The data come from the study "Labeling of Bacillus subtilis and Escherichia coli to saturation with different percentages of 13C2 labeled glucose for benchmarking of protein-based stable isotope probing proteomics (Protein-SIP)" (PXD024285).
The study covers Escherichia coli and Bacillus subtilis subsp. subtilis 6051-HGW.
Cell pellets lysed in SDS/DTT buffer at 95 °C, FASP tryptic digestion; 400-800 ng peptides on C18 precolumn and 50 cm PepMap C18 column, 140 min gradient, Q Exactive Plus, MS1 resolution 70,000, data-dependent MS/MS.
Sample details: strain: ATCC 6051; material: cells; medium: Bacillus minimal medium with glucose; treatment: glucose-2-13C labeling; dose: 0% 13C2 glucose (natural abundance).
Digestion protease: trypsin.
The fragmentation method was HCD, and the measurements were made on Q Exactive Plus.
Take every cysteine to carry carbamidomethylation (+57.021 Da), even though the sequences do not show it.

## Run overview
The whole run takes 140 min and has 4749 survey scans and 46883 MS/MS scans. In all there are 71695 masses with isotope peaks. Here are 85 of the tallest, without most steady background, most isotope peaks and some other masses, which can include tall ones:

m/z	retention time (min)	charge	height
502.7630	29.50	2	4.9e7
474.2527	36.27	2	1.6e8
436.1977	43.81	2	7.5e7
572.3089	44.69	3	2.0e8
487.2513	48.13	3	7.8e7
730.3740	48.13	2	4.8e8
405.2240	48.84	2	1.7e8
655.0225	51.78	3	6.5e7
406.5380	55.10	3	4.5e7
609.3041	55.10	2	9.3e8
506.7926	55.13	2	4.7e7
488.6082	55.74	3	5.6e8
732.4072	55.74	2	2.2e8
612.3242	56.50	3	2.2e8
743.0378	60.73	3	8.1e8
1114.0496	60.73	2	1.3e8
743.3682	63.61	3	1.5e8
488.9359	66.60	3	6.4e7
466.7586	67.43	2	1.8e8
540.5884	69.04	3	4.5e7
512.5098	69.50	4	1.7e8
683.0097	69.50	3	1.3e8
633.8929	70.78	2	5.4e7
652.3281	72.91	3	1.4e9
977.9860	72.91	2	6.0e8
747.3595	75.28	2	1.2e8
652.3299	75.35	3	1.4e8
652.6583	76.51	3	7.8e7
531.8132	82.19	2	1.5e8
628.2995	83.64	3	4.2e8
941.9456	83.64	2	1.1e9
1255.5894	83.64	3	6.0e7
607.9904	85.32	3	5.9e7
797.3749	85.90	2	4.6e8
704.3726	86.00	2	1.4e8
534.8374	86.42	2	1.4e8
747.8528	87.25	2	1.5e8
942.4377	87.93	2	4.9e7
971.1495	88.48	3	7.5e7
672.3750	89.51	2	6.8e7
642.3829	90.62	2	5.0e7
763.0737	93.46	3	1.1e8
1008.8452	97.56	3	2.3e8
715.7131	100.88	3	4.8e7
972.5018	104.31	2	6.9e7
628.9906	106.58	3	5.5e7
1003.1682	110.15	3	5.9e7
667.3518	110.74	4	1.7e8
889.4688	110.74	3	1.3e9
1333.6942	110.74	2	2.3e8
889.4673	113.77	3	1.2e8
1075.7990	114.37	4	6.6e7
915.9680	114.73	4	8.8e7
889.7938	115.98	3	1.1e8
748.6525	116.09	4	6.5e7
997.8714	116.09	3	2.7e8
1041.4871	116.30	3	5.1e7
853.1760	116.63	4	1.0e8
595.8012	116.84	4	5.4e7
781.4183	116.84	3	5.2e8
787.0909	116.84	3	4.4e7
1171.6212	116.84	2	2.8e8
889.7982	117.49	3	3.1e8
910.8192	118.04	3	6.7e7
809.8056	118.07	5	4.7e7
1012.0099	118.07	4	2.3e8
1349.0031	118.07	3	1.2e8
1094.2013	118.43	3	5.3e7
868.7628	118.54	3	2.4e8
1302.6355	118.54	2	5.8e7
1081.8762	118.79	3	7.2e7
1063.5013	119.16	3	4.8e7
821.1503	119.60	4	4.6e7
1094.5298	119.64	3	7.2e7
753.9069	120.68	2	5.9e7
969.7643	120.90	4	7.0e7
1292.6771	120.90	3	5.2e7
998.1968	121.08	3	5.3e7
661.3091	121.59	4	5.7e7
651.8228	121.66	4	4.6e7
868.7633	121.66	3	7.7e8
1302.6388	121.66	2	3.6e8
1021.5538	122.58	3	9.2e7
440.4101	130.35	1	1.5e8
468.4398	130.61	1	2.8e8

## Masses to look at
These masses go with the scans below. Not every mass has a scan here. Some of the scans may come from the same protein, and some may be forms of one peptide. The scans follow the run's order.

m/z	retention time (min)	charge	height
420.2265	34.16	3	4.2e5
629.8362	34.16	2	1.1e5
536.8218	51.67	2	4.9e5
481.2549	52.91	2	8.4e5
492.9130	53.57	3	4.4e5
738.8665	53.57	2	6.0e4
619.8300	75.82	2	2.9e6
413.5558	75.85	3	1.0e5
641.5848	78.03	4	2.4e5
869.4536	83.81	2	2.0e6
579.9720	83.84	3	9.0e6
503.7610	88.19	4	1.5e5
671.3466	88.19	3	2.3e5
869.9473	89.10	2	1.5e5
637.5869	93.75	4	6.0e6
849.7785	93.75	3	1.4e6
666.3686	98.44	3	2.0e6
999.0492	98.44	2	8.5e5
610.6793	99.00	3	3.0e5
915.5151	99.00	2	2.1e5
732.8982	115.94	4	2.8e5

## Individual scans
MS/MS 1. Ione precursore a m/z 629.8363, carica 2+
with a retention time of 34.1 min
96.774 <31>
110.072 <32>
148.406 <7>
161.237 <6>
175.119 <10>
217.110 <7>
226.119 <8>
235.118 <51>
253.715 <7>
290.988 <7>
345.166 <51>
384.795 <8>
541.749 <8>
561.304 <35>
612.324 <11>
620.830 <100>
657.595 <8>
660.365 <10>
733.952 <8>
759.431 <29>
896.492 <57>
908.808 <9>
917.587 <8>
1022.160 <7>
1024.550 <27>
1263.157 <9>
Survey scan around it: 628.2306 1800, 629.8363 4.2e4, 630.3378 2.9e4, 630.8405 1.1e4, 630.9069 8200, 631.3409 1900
Candidates:
1. HPQHVTEAALR (confident)
Annotation: y1 (175.119); y6 (660.365); y7 (759.431); y8 (896.492); y9 (1024.550); y10++ (561.304); b2 (235.118); b2-H2O (217.110); b3-H2O (345.166); prec-H2O++ (620.830); PQ internal (226.119); Imm-H (110.072)

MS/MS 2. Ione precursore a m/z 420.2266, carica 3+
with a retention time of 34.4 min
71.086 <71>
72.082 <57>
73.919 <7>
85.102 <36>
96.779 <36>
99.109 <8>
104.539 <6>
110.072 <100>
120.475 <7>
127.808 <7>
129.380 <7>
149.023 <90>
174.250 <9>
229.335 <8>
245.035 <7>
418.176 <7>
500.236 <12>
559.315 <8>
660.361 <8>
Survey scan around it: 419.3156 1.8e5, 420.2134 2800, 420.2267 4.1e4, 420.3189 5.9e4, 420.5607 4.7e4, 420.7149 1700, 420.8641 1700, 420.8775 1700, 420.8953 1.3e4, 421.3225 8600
Candidates:
1. HPQHVTEAALR (probable)
Annotation: y5 (559.315); y6 (660.361); b4 (500.236); Imm-V (72.082); Imm-H (110.072)

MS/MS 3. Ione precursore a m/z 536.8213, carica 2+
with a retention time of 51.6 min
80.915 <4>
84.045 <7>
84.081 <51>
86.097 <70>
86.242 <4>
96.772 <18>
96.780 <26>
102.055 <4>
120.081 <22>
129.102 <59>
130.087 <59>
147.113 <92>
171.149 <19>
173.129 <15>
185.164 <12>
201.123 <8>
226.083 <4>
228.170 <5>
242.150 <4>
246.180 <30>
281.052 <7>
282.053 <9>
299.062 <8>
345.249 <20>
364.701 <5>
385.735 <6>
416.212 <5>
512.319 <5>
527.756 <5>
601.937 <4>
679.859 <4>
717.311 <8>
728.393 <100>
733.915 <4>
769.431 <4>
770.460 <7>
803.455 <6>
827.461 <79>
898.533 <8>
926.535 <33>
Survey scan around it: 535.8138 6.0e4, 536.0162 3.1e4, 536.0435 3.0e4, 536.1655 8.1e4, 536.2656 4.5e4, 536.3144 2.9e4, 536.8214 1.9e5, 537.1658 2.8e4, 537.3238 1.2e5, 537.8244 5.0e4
Candidates:
1. LREITDVVK (confident)
Annotation: y1 (147.113); y2 (246.180); y3 (345.249); y7 (803.455); b4 (512.319); b6 (728.393); b6++ (364.701); b7 (827.461); b8 (926.535); y1-H2O (129.102); y1-NH3 (130.087); y2-H2O (228.170); a8 (898.533); Imm-E-H2O (84.045); Imm-K-NH3 (84.081); Imm-L/I (86.097); Imm-E (102.055)

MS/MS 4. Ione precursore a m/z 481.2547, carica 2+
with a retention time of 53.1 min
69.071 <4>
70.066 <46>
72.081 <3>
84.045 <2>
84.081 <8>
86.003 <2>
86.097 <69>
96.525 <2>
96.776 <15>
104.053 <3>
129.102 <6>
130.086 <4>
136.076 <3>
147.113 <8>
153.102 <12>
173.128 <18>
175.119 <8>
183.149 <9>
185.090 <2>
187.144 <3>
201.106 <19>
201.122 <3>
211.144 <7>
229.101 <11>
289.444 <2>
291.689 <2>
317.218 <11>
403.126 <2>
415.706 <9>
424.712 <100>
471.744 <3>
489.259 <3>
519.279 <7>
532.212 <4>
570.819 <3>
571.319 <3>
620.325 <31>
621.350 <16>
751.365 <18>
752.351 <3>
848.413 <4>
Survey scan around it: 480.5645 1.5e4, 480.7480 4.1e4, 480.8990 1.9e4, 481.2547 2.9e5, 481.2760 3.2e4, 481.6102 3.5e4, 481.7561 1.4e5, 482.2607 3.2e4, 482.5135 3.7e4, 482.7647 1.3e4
Candidates:
1. IPMTSDGLK (confident)
Annotation: y1 (147.113); y3 (317.218); y5 (519.279); y6 (620.325); y7 (751.365); y8 (848.413); y8++ (424.712); b2 (211.144); y1-H2O (129.102); y1-NH3 (130.086); y8-H2O++ (415.706); a2 (183.149); PM-CO internal (201.106); PM internal (229.101); Imm-P (70.066); Imm-K-NH3 (84.081); Imm-L/I (86.097); Imm-M (104.053)

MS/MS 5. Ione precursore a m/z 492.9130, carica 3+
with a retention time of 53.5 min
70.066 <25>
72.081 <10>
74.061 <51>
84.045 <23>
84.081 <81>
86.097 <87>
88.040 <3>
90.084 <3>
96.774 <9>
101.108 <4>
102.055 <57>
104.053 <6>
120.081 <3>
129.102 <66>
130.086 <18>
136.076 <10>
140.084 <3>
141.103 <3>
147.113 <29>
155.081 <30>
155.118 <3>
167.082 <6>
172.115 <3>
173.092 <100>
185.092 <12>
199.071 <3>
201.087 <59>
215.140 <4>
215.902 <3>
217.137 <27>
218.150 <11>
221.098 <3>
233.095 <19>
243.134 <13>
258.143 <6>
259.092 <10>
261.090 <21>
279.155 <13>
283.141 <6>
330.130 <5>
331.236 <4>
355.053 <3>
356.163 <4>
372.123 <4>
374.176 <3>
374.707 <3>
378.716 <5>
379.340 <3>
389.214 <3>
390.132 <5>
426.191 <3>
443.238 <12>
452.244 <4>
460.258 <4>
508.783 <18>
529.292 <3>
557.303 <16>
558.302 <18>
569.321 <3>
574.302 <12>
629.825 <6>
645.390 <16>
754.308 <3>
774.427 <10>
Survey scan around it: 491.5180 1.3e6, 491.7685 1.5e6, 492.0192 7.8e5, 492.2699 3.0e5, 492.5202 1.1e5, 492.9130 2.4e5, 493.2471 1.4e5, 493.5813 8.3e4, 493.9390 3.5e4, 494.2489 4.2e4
Candidates:
1. AEEMIEEGKELAK (confident)
Annotation: y1 (147.113); y1++ (74.061); y2 (218.150); y3 (331.236); y6 (645.390); y7 (774.427); y8++ (452.244); y9++ (508.783); y10++ (574.302); b2 (201.087); b3 (330.130); y1-H2O (129.102); y1-NH3 (130.086); y7-H2O++ (378.716); y8-H2O++ (443.238); y11-H2O++ (629.825); a2 (173.092); IE-CO internal (215.140); EM-CO internal (233.095); IE internal (243.134); KE internal (258.143); EE internal (259.092); EM internal (261.090); EMI-H2O internal (356.163); EEM-H2O internal (372.123); EMI internal (374.176); EEM internal (390.132); Imm-E-H2O (84.045); Imm-K-NH3 (84.081); Imm-L/I (86.097); Imm-K (101.108); Imm-E (102.055); Imm-M (104.053)

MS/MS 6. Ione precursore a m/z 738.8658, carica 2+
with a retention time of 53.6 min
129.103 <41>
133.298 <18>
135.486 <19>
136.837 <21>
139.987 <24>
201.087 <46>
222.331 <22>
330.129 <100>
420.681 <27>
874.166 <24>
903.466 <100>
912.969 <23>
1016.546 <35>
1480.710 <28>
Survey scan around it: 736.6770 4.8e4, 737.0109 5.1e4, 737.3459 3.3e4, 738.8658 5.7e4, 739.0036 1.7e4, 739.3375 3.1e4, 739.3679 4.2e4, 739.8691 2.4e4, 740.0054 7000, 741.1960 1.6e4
Candidates:
1. AEEMIEEGKELAK (probable)
Annotation: y8 (903.466); y9 (1016.546); b2 (201.087); b3 (330.129); y1-H2O (129.103)

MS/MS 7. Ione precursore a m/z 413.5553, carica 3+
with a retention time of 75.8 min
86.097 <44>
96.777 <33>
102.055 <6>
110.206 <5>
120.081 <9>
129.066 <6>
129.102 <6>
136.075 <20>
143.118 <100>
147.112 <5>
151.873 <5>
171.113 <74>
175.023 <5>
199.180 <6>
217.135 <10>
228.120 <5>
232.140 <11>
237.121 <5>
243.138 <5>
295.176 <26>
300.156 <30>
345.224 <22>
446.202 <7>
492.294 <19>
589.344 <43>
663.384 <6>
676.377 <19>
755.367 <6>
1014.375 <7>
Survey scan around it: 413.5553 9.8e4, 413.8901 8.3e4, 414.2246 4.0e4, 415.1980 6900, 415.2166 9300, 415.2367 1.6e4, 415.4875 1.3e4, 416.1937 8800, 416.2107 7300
Candidates:
1. AGATYVSPFLGR (confident)
Annotation: y2 (232.140); y3 (345.224); y4 (492.294); y5 (589.344); y5++ (295.176); y6 (676.377); b2 (129.066); b5-H2O (446.202); LG-CO internal (143.118); LG internal (171.113); Imm-L/I (86.097); Imm-F (120.081); Imm-Y (136.075)

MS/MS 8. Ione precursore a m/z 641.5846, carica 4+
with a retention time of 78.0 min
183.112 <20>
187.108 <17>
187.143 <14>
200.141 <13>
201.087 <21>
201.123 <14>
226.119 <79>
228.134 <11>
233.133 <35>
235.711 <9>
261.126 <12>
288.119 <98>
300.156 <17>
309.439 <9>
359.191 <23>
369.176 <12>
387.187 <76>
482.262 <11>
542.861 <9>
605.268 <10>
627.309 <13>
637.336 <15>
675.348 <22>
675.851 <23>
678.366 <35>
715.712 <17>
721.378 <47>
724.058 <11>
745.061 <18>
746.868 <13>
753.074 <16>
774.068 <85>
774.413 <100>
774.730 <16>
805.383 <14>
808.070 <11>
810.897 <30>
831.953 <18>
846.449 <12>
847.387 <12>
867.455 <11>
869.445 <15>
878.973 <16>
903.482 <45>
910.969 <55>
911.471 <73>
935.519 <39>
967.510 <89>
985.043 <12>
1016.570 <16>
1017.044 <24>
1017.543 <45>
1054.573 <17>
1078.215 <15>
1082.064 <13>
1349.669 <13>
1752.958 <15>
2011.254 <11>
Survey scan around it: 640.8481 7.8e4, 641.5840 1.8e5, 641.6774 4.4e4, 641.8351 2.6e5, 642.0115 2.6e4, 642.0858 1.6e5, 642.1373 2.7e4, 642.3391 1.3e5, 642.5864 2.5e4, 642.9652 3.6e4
Candidates:
1. GSVSAEVISLKAEEM(ox)IEEGKELAK (probable)
Annotation: y8 (903.482); y9 (1016.570); y13++ (746.868); y15++ (867.455); y16++ (910.969); y17++ (967.510); y18++ (1017.044); y18+++ (678.366); y19+++ (721.378); y20+++ (745.061); y21+++ (774.068); y2-H2O (200.141); y2-NH3 (201.123); y16-CH4SO++ (878.973); y18-CH4SO++ (985.043); b3-H2O (226.119); b11-NH3 (1054.573); prec-NH3++++ (637.336); SAE internal (288.119); AEV internal (300.156); VSAE internal (387.187); y16++ isotope (911.471); y18++ isotope (1017.543)

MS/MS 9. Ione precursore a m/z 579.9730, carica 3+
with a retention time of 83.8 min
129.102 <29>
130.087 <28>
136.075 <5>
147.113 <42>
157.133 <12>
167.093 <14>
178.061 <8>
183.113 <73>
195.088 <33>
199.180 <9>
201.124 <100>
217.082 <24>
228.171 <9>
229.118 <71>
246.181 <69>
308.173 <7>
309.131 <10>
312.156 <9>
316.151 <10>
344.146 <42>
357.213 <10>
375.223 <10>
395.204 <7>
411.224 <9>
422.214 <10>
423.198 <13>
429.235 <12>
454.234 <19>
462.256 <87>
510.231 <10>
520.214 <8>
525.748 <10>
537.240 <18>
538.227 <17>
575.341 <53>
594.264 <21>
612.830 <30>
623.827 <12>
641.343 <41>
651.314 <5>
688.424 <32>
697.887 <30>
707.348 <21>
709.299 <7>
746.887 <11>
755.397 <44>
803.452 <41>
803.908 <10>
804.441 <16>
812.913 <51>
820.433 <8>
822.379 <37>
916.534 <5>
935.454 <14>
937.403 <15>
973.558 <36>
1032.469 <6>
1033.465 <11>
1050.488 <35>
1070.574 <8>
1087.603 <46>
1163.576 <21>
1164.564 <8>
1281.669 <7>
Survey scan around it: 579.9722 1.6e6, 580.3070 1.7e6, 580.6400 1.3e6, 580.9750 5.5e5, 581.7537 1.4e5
Candidates:
1. LDDIGHNGLDLISEVK (confident)
Annotation: y1 (147.113); y2 (246.181); y3 (375.223); y4 (462.256); y5 (575.341); y6 (688.424); y7 (803.452); y8 (916.534); y9 (973.558); y10 (1087.603); y11++ (612.830); y12 (1281.669); y12++ (641.343); y13++ (697.887); y14++ (755.397); y15++ (812.913); b2 (229.118); b3 (344.146); b6 (651.314); b8 (822.379); b9 (935.454); b10 (1050.488); b10++ (525.748); b11 (1163.576); y1-H2O (129.102); y1-NH3 (130.087); y2-H2O (228.171); y3-H2O (357.213); y10-NH3 (1070.574); y14-NH3++ (746.887); y15-H2O++ (803.908); b10-H2O (1032.469); b10-NH3 (1033.465); a2 (201.124); a3 (316.151); GH-CO internal (167.093); GH internal (195.088); SE internal (217.082); IGH internal (308.173); GHN internal (309.131); IGHN internal (422.214); DIGH internal (423.198); DLIS internal (429.235)

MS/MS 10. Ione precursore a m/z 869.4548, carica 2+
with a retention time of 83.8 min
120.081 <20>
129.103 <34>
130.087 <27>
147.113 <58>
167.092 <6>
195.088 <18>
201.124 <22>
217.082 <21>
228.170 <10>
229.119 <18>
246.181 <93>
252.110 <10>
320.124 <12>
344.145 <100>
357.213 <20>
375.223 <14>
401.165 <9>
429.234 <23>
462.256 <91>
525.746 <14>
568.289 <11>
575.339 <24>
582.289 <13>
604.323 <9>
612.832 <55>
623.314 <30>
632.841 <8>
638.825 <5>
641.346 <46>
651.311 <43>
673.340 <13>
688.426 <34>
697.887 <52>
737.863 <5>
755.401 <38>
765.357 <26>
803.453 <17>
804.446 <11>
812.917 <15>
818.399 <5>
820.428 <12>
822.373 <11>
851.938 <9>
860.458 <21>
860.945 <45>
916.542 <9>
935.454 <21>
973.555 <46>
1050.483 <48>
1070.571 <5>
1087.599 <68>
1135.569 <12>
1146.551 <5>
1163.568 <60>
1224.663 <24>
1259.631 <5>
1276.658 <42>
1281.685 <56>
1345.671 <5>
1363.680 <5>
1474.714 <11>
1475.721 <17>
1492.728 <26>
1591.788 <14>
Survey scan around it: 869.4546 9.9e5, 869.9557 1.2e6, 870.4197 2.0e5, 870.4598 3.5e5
The same neutral mass as scan 9, at another charge and at about the same time. Recurring here: scan 9's y9, y10, y11++, y12, y12++, y13++, y14++ and y15++.
Candidates:
1. LDDIGHNGLDLISEVK (confident)
Annotation: y1 (147.113); y2 (246.181); y3 (375.223); y4 (462.256); y5 (575.339); y6 (688.426); y7 (803.453); y8 (916.542); y9 (973.555); y10 (1087.599); y11 (1224.663); y11++ (612.832); y12 (1281.685); y12++ (641.346); y13++ (697.887); y14++ (755.401); y15++ (812.917); b2 (229.119); b3 (344.145); b6 (651.311); b7 (765.357); b8 (822.373); b9 (935.454); b10 (1050.483); b10++ (525.746); b11 (1163.568); b11++ (582.289); b12 (1276.658); b12++ (638.825); b13 (1363.680); b14 (1492.728); b15 (1591.788); y1-H2O (129.103); y1-NH3 (130.087); y2-H2O (228.170); y3-H2O (357.213); y10-NH3 (1070.571); y11-NH3++ (604.323); b11-NH3 (1146.551); b12-NH3 (1259.631); b13-H2O (1345.671); b13-H2O++ (673.340); b14-H2O (1474.714); b14-NH3 (1475.721); b14-H2O++ (737.863); a2 (201.124); a6 (623.314); a11 (1135.569); prec-H2O++ (860.458); prec-NH3++ (860.945); GH-CO internal (167.092); GH internal (195.088); SE internal (217.082); HN internal (252.110); DDIG internal (401.165); DLIS internal (429.234)

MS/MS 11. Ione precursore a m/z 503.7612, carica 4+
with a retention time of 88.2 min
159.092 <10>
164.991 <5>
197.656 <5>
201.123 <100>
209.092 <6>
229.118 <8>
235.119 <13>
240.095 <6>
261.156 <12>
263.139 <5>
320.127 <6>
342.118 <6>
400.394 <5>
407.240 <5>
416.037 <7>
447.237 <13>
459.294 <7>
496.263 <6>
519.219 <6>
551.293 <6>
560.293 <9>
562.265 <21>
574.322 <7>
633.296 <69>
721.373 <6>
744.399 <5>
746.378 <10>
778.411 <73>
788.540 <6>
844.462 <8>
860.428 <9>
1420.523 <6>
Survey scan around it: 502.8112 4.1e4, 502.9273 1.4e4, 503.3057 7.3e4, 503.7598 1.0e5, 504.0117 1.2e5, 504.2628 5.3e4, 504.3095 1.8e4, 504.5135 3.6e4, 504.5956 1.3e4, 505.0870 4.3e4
Candidates:
1. HPLTDKGIEQFLADWNK (confident)
Annotation: y2 (261.156); y3 (447.237); y4 (562.265); y5 (633.296); y6 (746.378); b2 (235.119); b9++ (496.263); b10++ (560.293); b8-H2O (844.462); b10-H2O++ (551.293); Imm-W (159.092)

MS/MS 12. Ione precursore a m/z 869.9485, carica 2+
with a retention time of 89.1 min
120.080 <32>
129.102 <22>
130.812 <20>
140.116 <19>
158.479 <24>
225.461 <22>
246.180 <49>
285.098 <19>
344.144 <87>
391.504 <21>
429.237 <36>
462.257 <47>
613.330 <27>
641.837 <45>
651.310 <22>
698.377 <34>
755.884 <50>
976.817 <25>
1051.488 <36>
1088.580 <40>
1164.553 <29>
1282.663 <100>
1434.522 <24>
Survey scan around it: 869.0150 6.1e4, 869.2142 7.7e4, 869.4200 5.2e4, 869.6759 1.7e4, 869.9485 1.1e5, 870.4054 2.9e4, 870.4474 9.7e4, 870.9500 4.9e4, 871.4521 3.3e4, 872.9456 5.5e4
Relative to scan 9, this peptide measures about 0.99 Da heavier. The peaks in common include that scan's b3, b6, y2 and y4. Shifted by that mass, divided by the ion's charge: scan 9's b11 to 1164.553, y10 to 1088.580, y11++ to 613.330, y12 to 1282.663, y12++ to 641.837.
Candidates:
1. LDDIGHN(deam)GLDLISEVK (likely)
Annotation: y2 (246.180); y4 (462.257); y10 (1088.580); y11++ (613.330); y12 (1282.663); y12++ (641.837); y13++ (698.377); y14++ (755.884); b3 (344.144); b6 (651.310); b11 (1164.553); y1-H2O (129.102); DLIS internal (429.237)

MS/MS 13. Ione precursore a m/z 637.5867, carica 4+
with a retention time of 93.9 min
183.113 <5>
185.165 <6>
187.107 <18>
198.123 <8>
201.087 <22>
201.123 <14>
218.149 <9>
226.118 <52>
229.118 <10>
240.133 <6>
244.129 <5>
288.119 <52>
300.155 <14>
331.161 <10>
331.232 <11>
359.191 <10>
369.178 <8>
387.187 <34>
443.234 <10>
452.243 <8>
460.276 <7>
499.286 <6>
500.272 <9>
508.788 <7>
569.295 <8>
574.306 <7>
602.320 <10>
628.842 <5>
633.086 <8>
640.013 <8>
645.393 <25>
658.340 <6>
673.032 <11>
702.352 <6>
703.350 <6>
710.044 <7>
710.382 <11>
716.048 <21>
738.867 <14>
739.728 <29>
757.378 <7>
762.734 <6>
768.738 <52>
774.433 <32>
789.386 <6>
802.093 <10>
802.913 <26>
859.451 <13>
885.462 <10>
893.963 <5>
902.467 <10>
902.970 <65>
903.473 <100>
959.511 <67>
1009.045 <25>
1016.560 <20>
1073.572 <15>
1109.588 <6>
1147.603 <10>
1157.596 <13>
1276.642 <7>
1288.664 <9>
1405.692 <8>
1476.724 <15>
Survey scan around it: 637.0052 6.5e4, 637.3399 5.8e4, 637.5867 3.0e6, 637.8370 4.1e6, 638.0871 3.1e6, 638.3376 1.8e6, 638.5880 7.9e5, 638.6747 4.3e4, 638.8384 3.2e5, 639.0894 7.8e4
Relative to scan 8, this peptide measures about 15.99 Da lighter. Recurring here: that scan's y8 and y9. Moved by the same mass, divided by the ion's charge: scan 8's y13++ to 738.867, y15++ to 859.451, y16++ to 902.970, y17++ to 959.511, y18++ to 1009.045.
Candidates:
1. GSVSAEVISLKAEEMIEEGKELAK (confident)
Annotation: y2 (218.149); y3 (331.232); y4 (460.276); y6 (645.393); y7 (774.433); y8 (903.473); y8++ (452.243); y9 (1016.560); y9++ (508.788); y10 (1147.603); y10++ (574.306); y11 (1276.642); y12 (1405.692); y12++ (703.350); y13 (1476.724); y13++ (738.867); y14++ (802.913); y15++ (859.451); y16++ (902.970); y16+++ (602.320); y17++ (959.511); y17+++ (640.013); y18++ (1009.045); y18+++ (673.032); y19++ (1073.572); y19+++ (716.048); y20+++ (739.728); y21+++ (768.738); b3 (244.129); b4 (331.161); y2-NH3 (201.123); y8-H2O (885.462); y8-H2O++ (443.234); y9-NH3++ (500.272); y16-H2O++ (893.963); b3-H2O (226.118); b15-H2O++ (757.378); prec-H2O++++ (633.086); SV internal (187.107); AE internal (201.087); EV internal (229.118); SAE internal (288.119); AEV internal (300.155); VSAE internal (387.187)

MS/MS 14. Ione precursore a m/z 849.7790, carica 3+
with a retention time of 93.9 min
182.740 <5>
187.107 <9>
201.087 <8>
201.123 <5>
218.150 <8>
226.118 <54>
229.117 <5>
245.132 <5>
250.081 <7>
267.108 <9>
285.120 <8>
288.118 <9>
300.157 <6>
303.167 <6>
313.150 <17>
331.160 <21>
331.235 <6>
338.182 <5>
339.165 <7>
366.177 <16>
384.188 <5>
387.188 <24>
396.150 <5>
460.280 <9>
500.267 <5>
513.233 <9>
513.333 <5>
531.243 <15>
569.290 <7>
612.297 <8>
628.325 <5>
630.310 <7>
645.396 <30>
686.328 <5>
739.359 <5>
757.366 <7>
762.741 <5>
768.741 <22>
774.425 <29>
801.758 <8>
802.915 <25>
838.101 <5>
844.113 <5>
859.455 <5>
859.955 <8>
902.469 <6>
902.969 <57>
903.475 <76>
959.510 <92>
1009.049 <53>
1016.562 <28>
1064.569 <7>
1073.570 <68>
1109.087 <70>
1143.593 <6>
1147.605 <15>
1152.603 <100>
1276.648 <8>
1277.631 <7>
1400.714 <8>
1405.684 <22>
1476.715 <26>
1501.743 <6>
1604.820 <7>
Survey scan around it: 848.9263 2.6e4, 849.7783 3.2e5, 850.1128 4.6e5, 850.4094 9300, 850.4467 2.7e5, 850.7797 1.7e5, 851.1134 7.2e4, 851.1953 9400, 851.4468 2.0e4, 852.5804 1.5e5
Same neutral mass as scan 13, at another charge and at about the same time. Recurring here: scan 13's y13, y14++, y15++, y16++, y17++, y18++, y19++ and y21+++.
Candidates:
1. GSVSAEVISLKAEEMIEEGKELAK (confident)
Annotation: y2 (218.150); y3 (331.235); y4 (460.280); y6 (645.396); y7 (774.425); y8 (903.475); y9 (1016.562); y10 (1147.605); y11 (1276.648); y12 (1405.684); y13 (1476.715); y14 (1604.820); y14++ (802.915); y15++ (859.455); y16++ (902.969); y17++ (959.510); y18++ (1009.049); y19++ (1073.570); y20++ (1109.087); y21++ (1152.603); y21+++ (768.741); y22+++ (801.758); b4 (331.160); b6 (531.243); b7 (630.310); b14 (1400.714); y2-NH3 (201.123); y9-NH3++ (500.267); y19-H2O++ (1064.569); y21-H2O++ (1143.593); b3-H2O (226.118); b4-H2O (313.150); b5-H2O (384.188); b6-H2O (513.233); b7-H2O (612.297); a4 (303.167); prec-NH3+++ (844.113); SV internal (187.107); AE internal (201.087); EV internal (229.117); MI internal (245.132); SAE internal (288.118); AEV internal (300.157); VSAE internal (387.188); y15++ isotope (859.955)

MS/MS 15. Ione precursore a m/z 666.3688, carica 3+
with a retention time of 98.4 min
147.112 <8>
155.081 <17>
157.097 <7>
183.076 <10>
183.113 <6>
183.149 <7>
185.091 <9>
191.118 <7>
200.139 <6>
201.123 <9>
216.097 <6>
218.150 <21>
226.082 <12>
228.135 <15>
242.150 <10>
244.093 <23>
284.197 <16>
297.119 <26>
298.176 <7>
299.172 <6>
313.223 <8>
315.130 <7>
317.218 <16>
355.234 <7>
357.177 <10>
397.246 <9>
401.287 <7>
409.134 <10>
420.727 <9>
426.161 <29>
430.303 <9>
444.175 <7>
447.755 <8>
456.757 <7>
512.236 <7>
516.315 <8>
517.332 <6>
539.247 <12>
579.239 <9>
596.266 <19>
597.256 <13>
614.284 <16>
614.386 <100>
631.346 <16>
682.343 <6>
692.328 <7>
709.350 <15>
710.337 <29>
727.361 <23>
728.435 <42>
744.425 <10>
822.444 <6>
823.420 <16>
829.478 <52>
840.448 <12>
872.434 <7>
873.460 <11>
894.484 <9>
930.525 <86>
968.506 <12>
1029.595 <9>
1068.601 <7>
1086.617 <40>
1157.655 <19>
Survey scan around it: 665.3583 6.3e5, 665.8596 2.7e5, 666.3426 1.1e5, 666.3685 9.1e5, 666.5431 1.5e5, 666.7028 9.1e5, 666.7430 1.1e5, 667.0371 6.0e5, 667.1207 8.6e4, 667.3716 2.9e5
Candidates:
1. EANELGILAGVTTNPSLVAK (confident)
Annotation: y1 (147.112); y2 (218.150); y3 (317.218); y4 (430.303); y5 (517.332); y6 (614.386); y7 (728.435); y8 (829.478); y9 (930.525); y10 (1029.595); y11 (1086.617); y12 (1157.655); b3 (315.130); b4 (444.175); b6 (614.284); b7 (727.361); b8 (840.448); b10 (968.506); y2-H2O (200.139); y2-NH3 (201.123); y9-H2O++ (456.757); y11-H2O (1068.601); b2-H2O (183.076); b3-H2O (297.119); b4-H2O (426.161); b5-H2O (539.247); b6-H2O (596.266); b6-NH3 (597.256); b7-H2O (709.350); b7-NH3 (710.337); b8-H2O (822.444); b8-NH3 (823.420); GV internal (157.097); PS internal (185.091); TN internal (216.097); NE-H2O internal (226.082); AGV internal (228.135); LAG internal (242.150); NE internal (244.093); LGI internal (284.197); PSL internal (298.176); GILA internal (355.234); NEL internal (357.177); PSLV internal (397.246)

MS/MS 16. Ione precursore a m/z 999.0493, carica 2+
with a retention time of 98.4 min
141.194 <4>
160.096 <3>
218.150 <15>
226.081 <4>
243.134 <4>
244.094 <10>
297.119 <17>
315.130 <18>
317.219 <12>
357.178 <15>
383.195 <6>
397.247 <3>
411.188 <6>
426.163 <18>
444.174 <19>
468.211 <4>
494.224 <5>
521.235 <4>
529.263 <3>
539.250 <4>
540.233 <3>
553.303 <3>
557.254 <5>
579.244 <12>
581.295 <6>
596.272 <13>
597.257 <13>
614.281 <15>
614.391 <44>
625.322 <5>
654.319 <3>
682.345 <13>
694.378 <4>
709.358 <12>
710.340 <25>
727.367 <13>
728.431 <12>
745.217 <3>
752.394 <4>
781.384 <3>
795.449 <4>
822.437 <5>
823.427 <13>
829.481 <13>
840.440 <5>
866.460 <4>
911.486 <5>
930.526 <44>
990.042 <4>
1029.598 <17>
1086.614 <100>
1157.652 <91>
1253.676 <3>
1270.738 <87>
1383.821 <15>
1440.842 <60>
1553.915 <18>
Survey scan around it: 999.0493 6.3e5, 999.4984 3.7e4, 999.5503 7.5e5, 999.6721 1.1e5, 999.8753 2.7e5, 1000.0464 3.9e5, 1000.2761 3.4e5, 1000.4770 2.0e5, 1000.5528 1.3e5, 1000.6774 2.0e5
Same neutral mass as scan 15, at another charge and at about the same time. Shared peaks include scan 15's y3, y6, y7, y8, y9, y10, y11 and y12.
Candidates:
1. EANELGILAGVTTNPSLVAK (confident)
Annotation: y2 (218.150); y3 (317.219); y6 (614.391); y7 (728.431); y8 (829.481); y9 (930.526); y10 (1029.598); y11 (1086.614); y12 (1157.652); y13 (1270.738); y14 (1383.821); y15 (1440.842); y16 (1553.915); b3 (315.130); b4 (444.174); b5 (557.254); b6 (614.281); b7 (727.367); b8 (840.440); b9 (911.486); b3-H2O (297.119); b4-H2O (426.163); b5-H2O (539.250); b5-NH3 (540.233); b6-H2O (596.272); b6-NH3 (597.257); b7-H2O (709.358); b7-NH3 (710.340); b8-H2O (822.437); b8-NH3 (823.427); a5 (529.263); prec-H2O++ (990.042); NE-H2O internal (226.081); EL internal (243.134); NE internal (244.094); NEL internal (357.178); PSLV internal (397.247)

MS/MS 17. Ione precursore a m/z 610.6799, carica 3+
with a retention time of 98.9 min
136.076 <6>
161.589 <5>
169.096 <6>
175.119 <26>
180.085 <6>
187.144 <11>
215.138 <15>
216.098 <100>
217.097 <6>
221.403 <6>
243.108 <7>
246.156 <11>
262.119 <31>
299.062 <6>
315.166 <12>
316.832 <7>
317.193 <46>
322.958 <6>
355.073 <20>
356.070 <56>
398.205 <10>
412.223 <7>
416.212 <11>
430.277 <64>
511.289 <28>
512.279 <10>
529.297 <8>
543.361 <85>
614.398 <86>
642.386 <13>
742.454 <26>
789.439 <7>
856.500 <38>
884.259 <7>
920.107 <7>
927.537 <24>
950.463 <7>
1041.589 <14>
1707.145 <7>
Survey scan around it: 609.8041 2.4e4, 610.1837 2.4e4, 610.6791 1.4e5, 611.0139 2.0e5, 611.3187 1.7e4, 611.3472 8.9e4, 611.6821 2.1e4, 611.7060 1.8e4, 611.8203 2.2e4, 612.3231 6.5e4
Candidates:
1. TNVTLIFNANQALLAAR (confident)
Annotation: y1 (175.119); y2 (246.156); y3 (317.193); y4 (430.277); y5 (543.361); y6 (614.398); y7 (742.454); y8 (856.500); y9 (927.537); y10 (1041.589); b2 (216.098); b3 (315.166); b4 (416.212); b5 (529.297); b6 (642.386); b4-H2O (398.205); b5-H2O (511.289); TL-CO internal (187.144); TL internal (215.138); NQ internal (243.108); FN internal (262.119)

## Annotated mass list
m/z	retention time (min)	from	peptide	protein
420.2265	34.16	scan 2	HPQHVTEAALR	tal
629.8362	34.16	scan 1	HPQHVTEAALR	tal
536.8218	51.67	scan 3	LREITDVVK	tal
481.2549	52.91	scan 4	IPMTSDGLK	tal
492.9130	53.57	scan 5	AEEMIEEGKELAK	tal
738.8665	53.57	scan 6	AEEMIEEGKELAK	tal
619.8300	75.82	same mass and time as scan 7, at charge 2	AGATYVSPFLGR	tal
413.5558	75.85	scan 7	AGATYVSPFLGR	tal
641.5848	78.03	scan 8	GSVSAEVISLKAEEM(ox)IEEGKELAK	tal
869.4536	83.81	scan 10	LDDIGHNGLDLISEVK	tal
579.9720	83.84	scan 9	LDDIGHNGLDLISEVK	tal
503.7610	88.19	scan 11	HPLTDKGIEQFLADWNK	tal
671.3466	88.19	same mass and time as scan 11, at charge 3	HPLTDKGIEQFLADWNK	tal
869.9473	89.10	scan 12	LDDIGHN(deam)GLDLISEVK (uncertain)	tal, if the peptide is right
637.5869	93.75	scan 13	GSVSAEVISLKAEEMIEEGKELAK	tal
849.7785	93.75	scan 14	GSVSAEVISLKAEEMIEEGKELAK	tal
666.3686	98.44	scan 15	EANELGILAGVTTNPSLVAK	tal
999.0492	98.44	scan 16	EANELGILAGVTTNPSLVAK	tal
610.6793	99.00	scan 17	TNVTLIFNANQALLAAR	tal
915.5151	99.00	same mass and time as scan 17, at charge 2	TNVTLIFNANQALLAAR	tal
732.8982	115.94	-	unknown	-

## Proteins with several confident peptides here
- Scans 1, 2, 3, 4, 5, 6, 7, 8, 9, 10, 11, 13, 14, 15, 16 and 17: 10 peptides of Transaldolase (tal, P19669). These scans cover residues 15-34, 44-76, 85-93, 105-149, 168-178 and 196-212 of its 212 residues. Scan 12 may belong here too.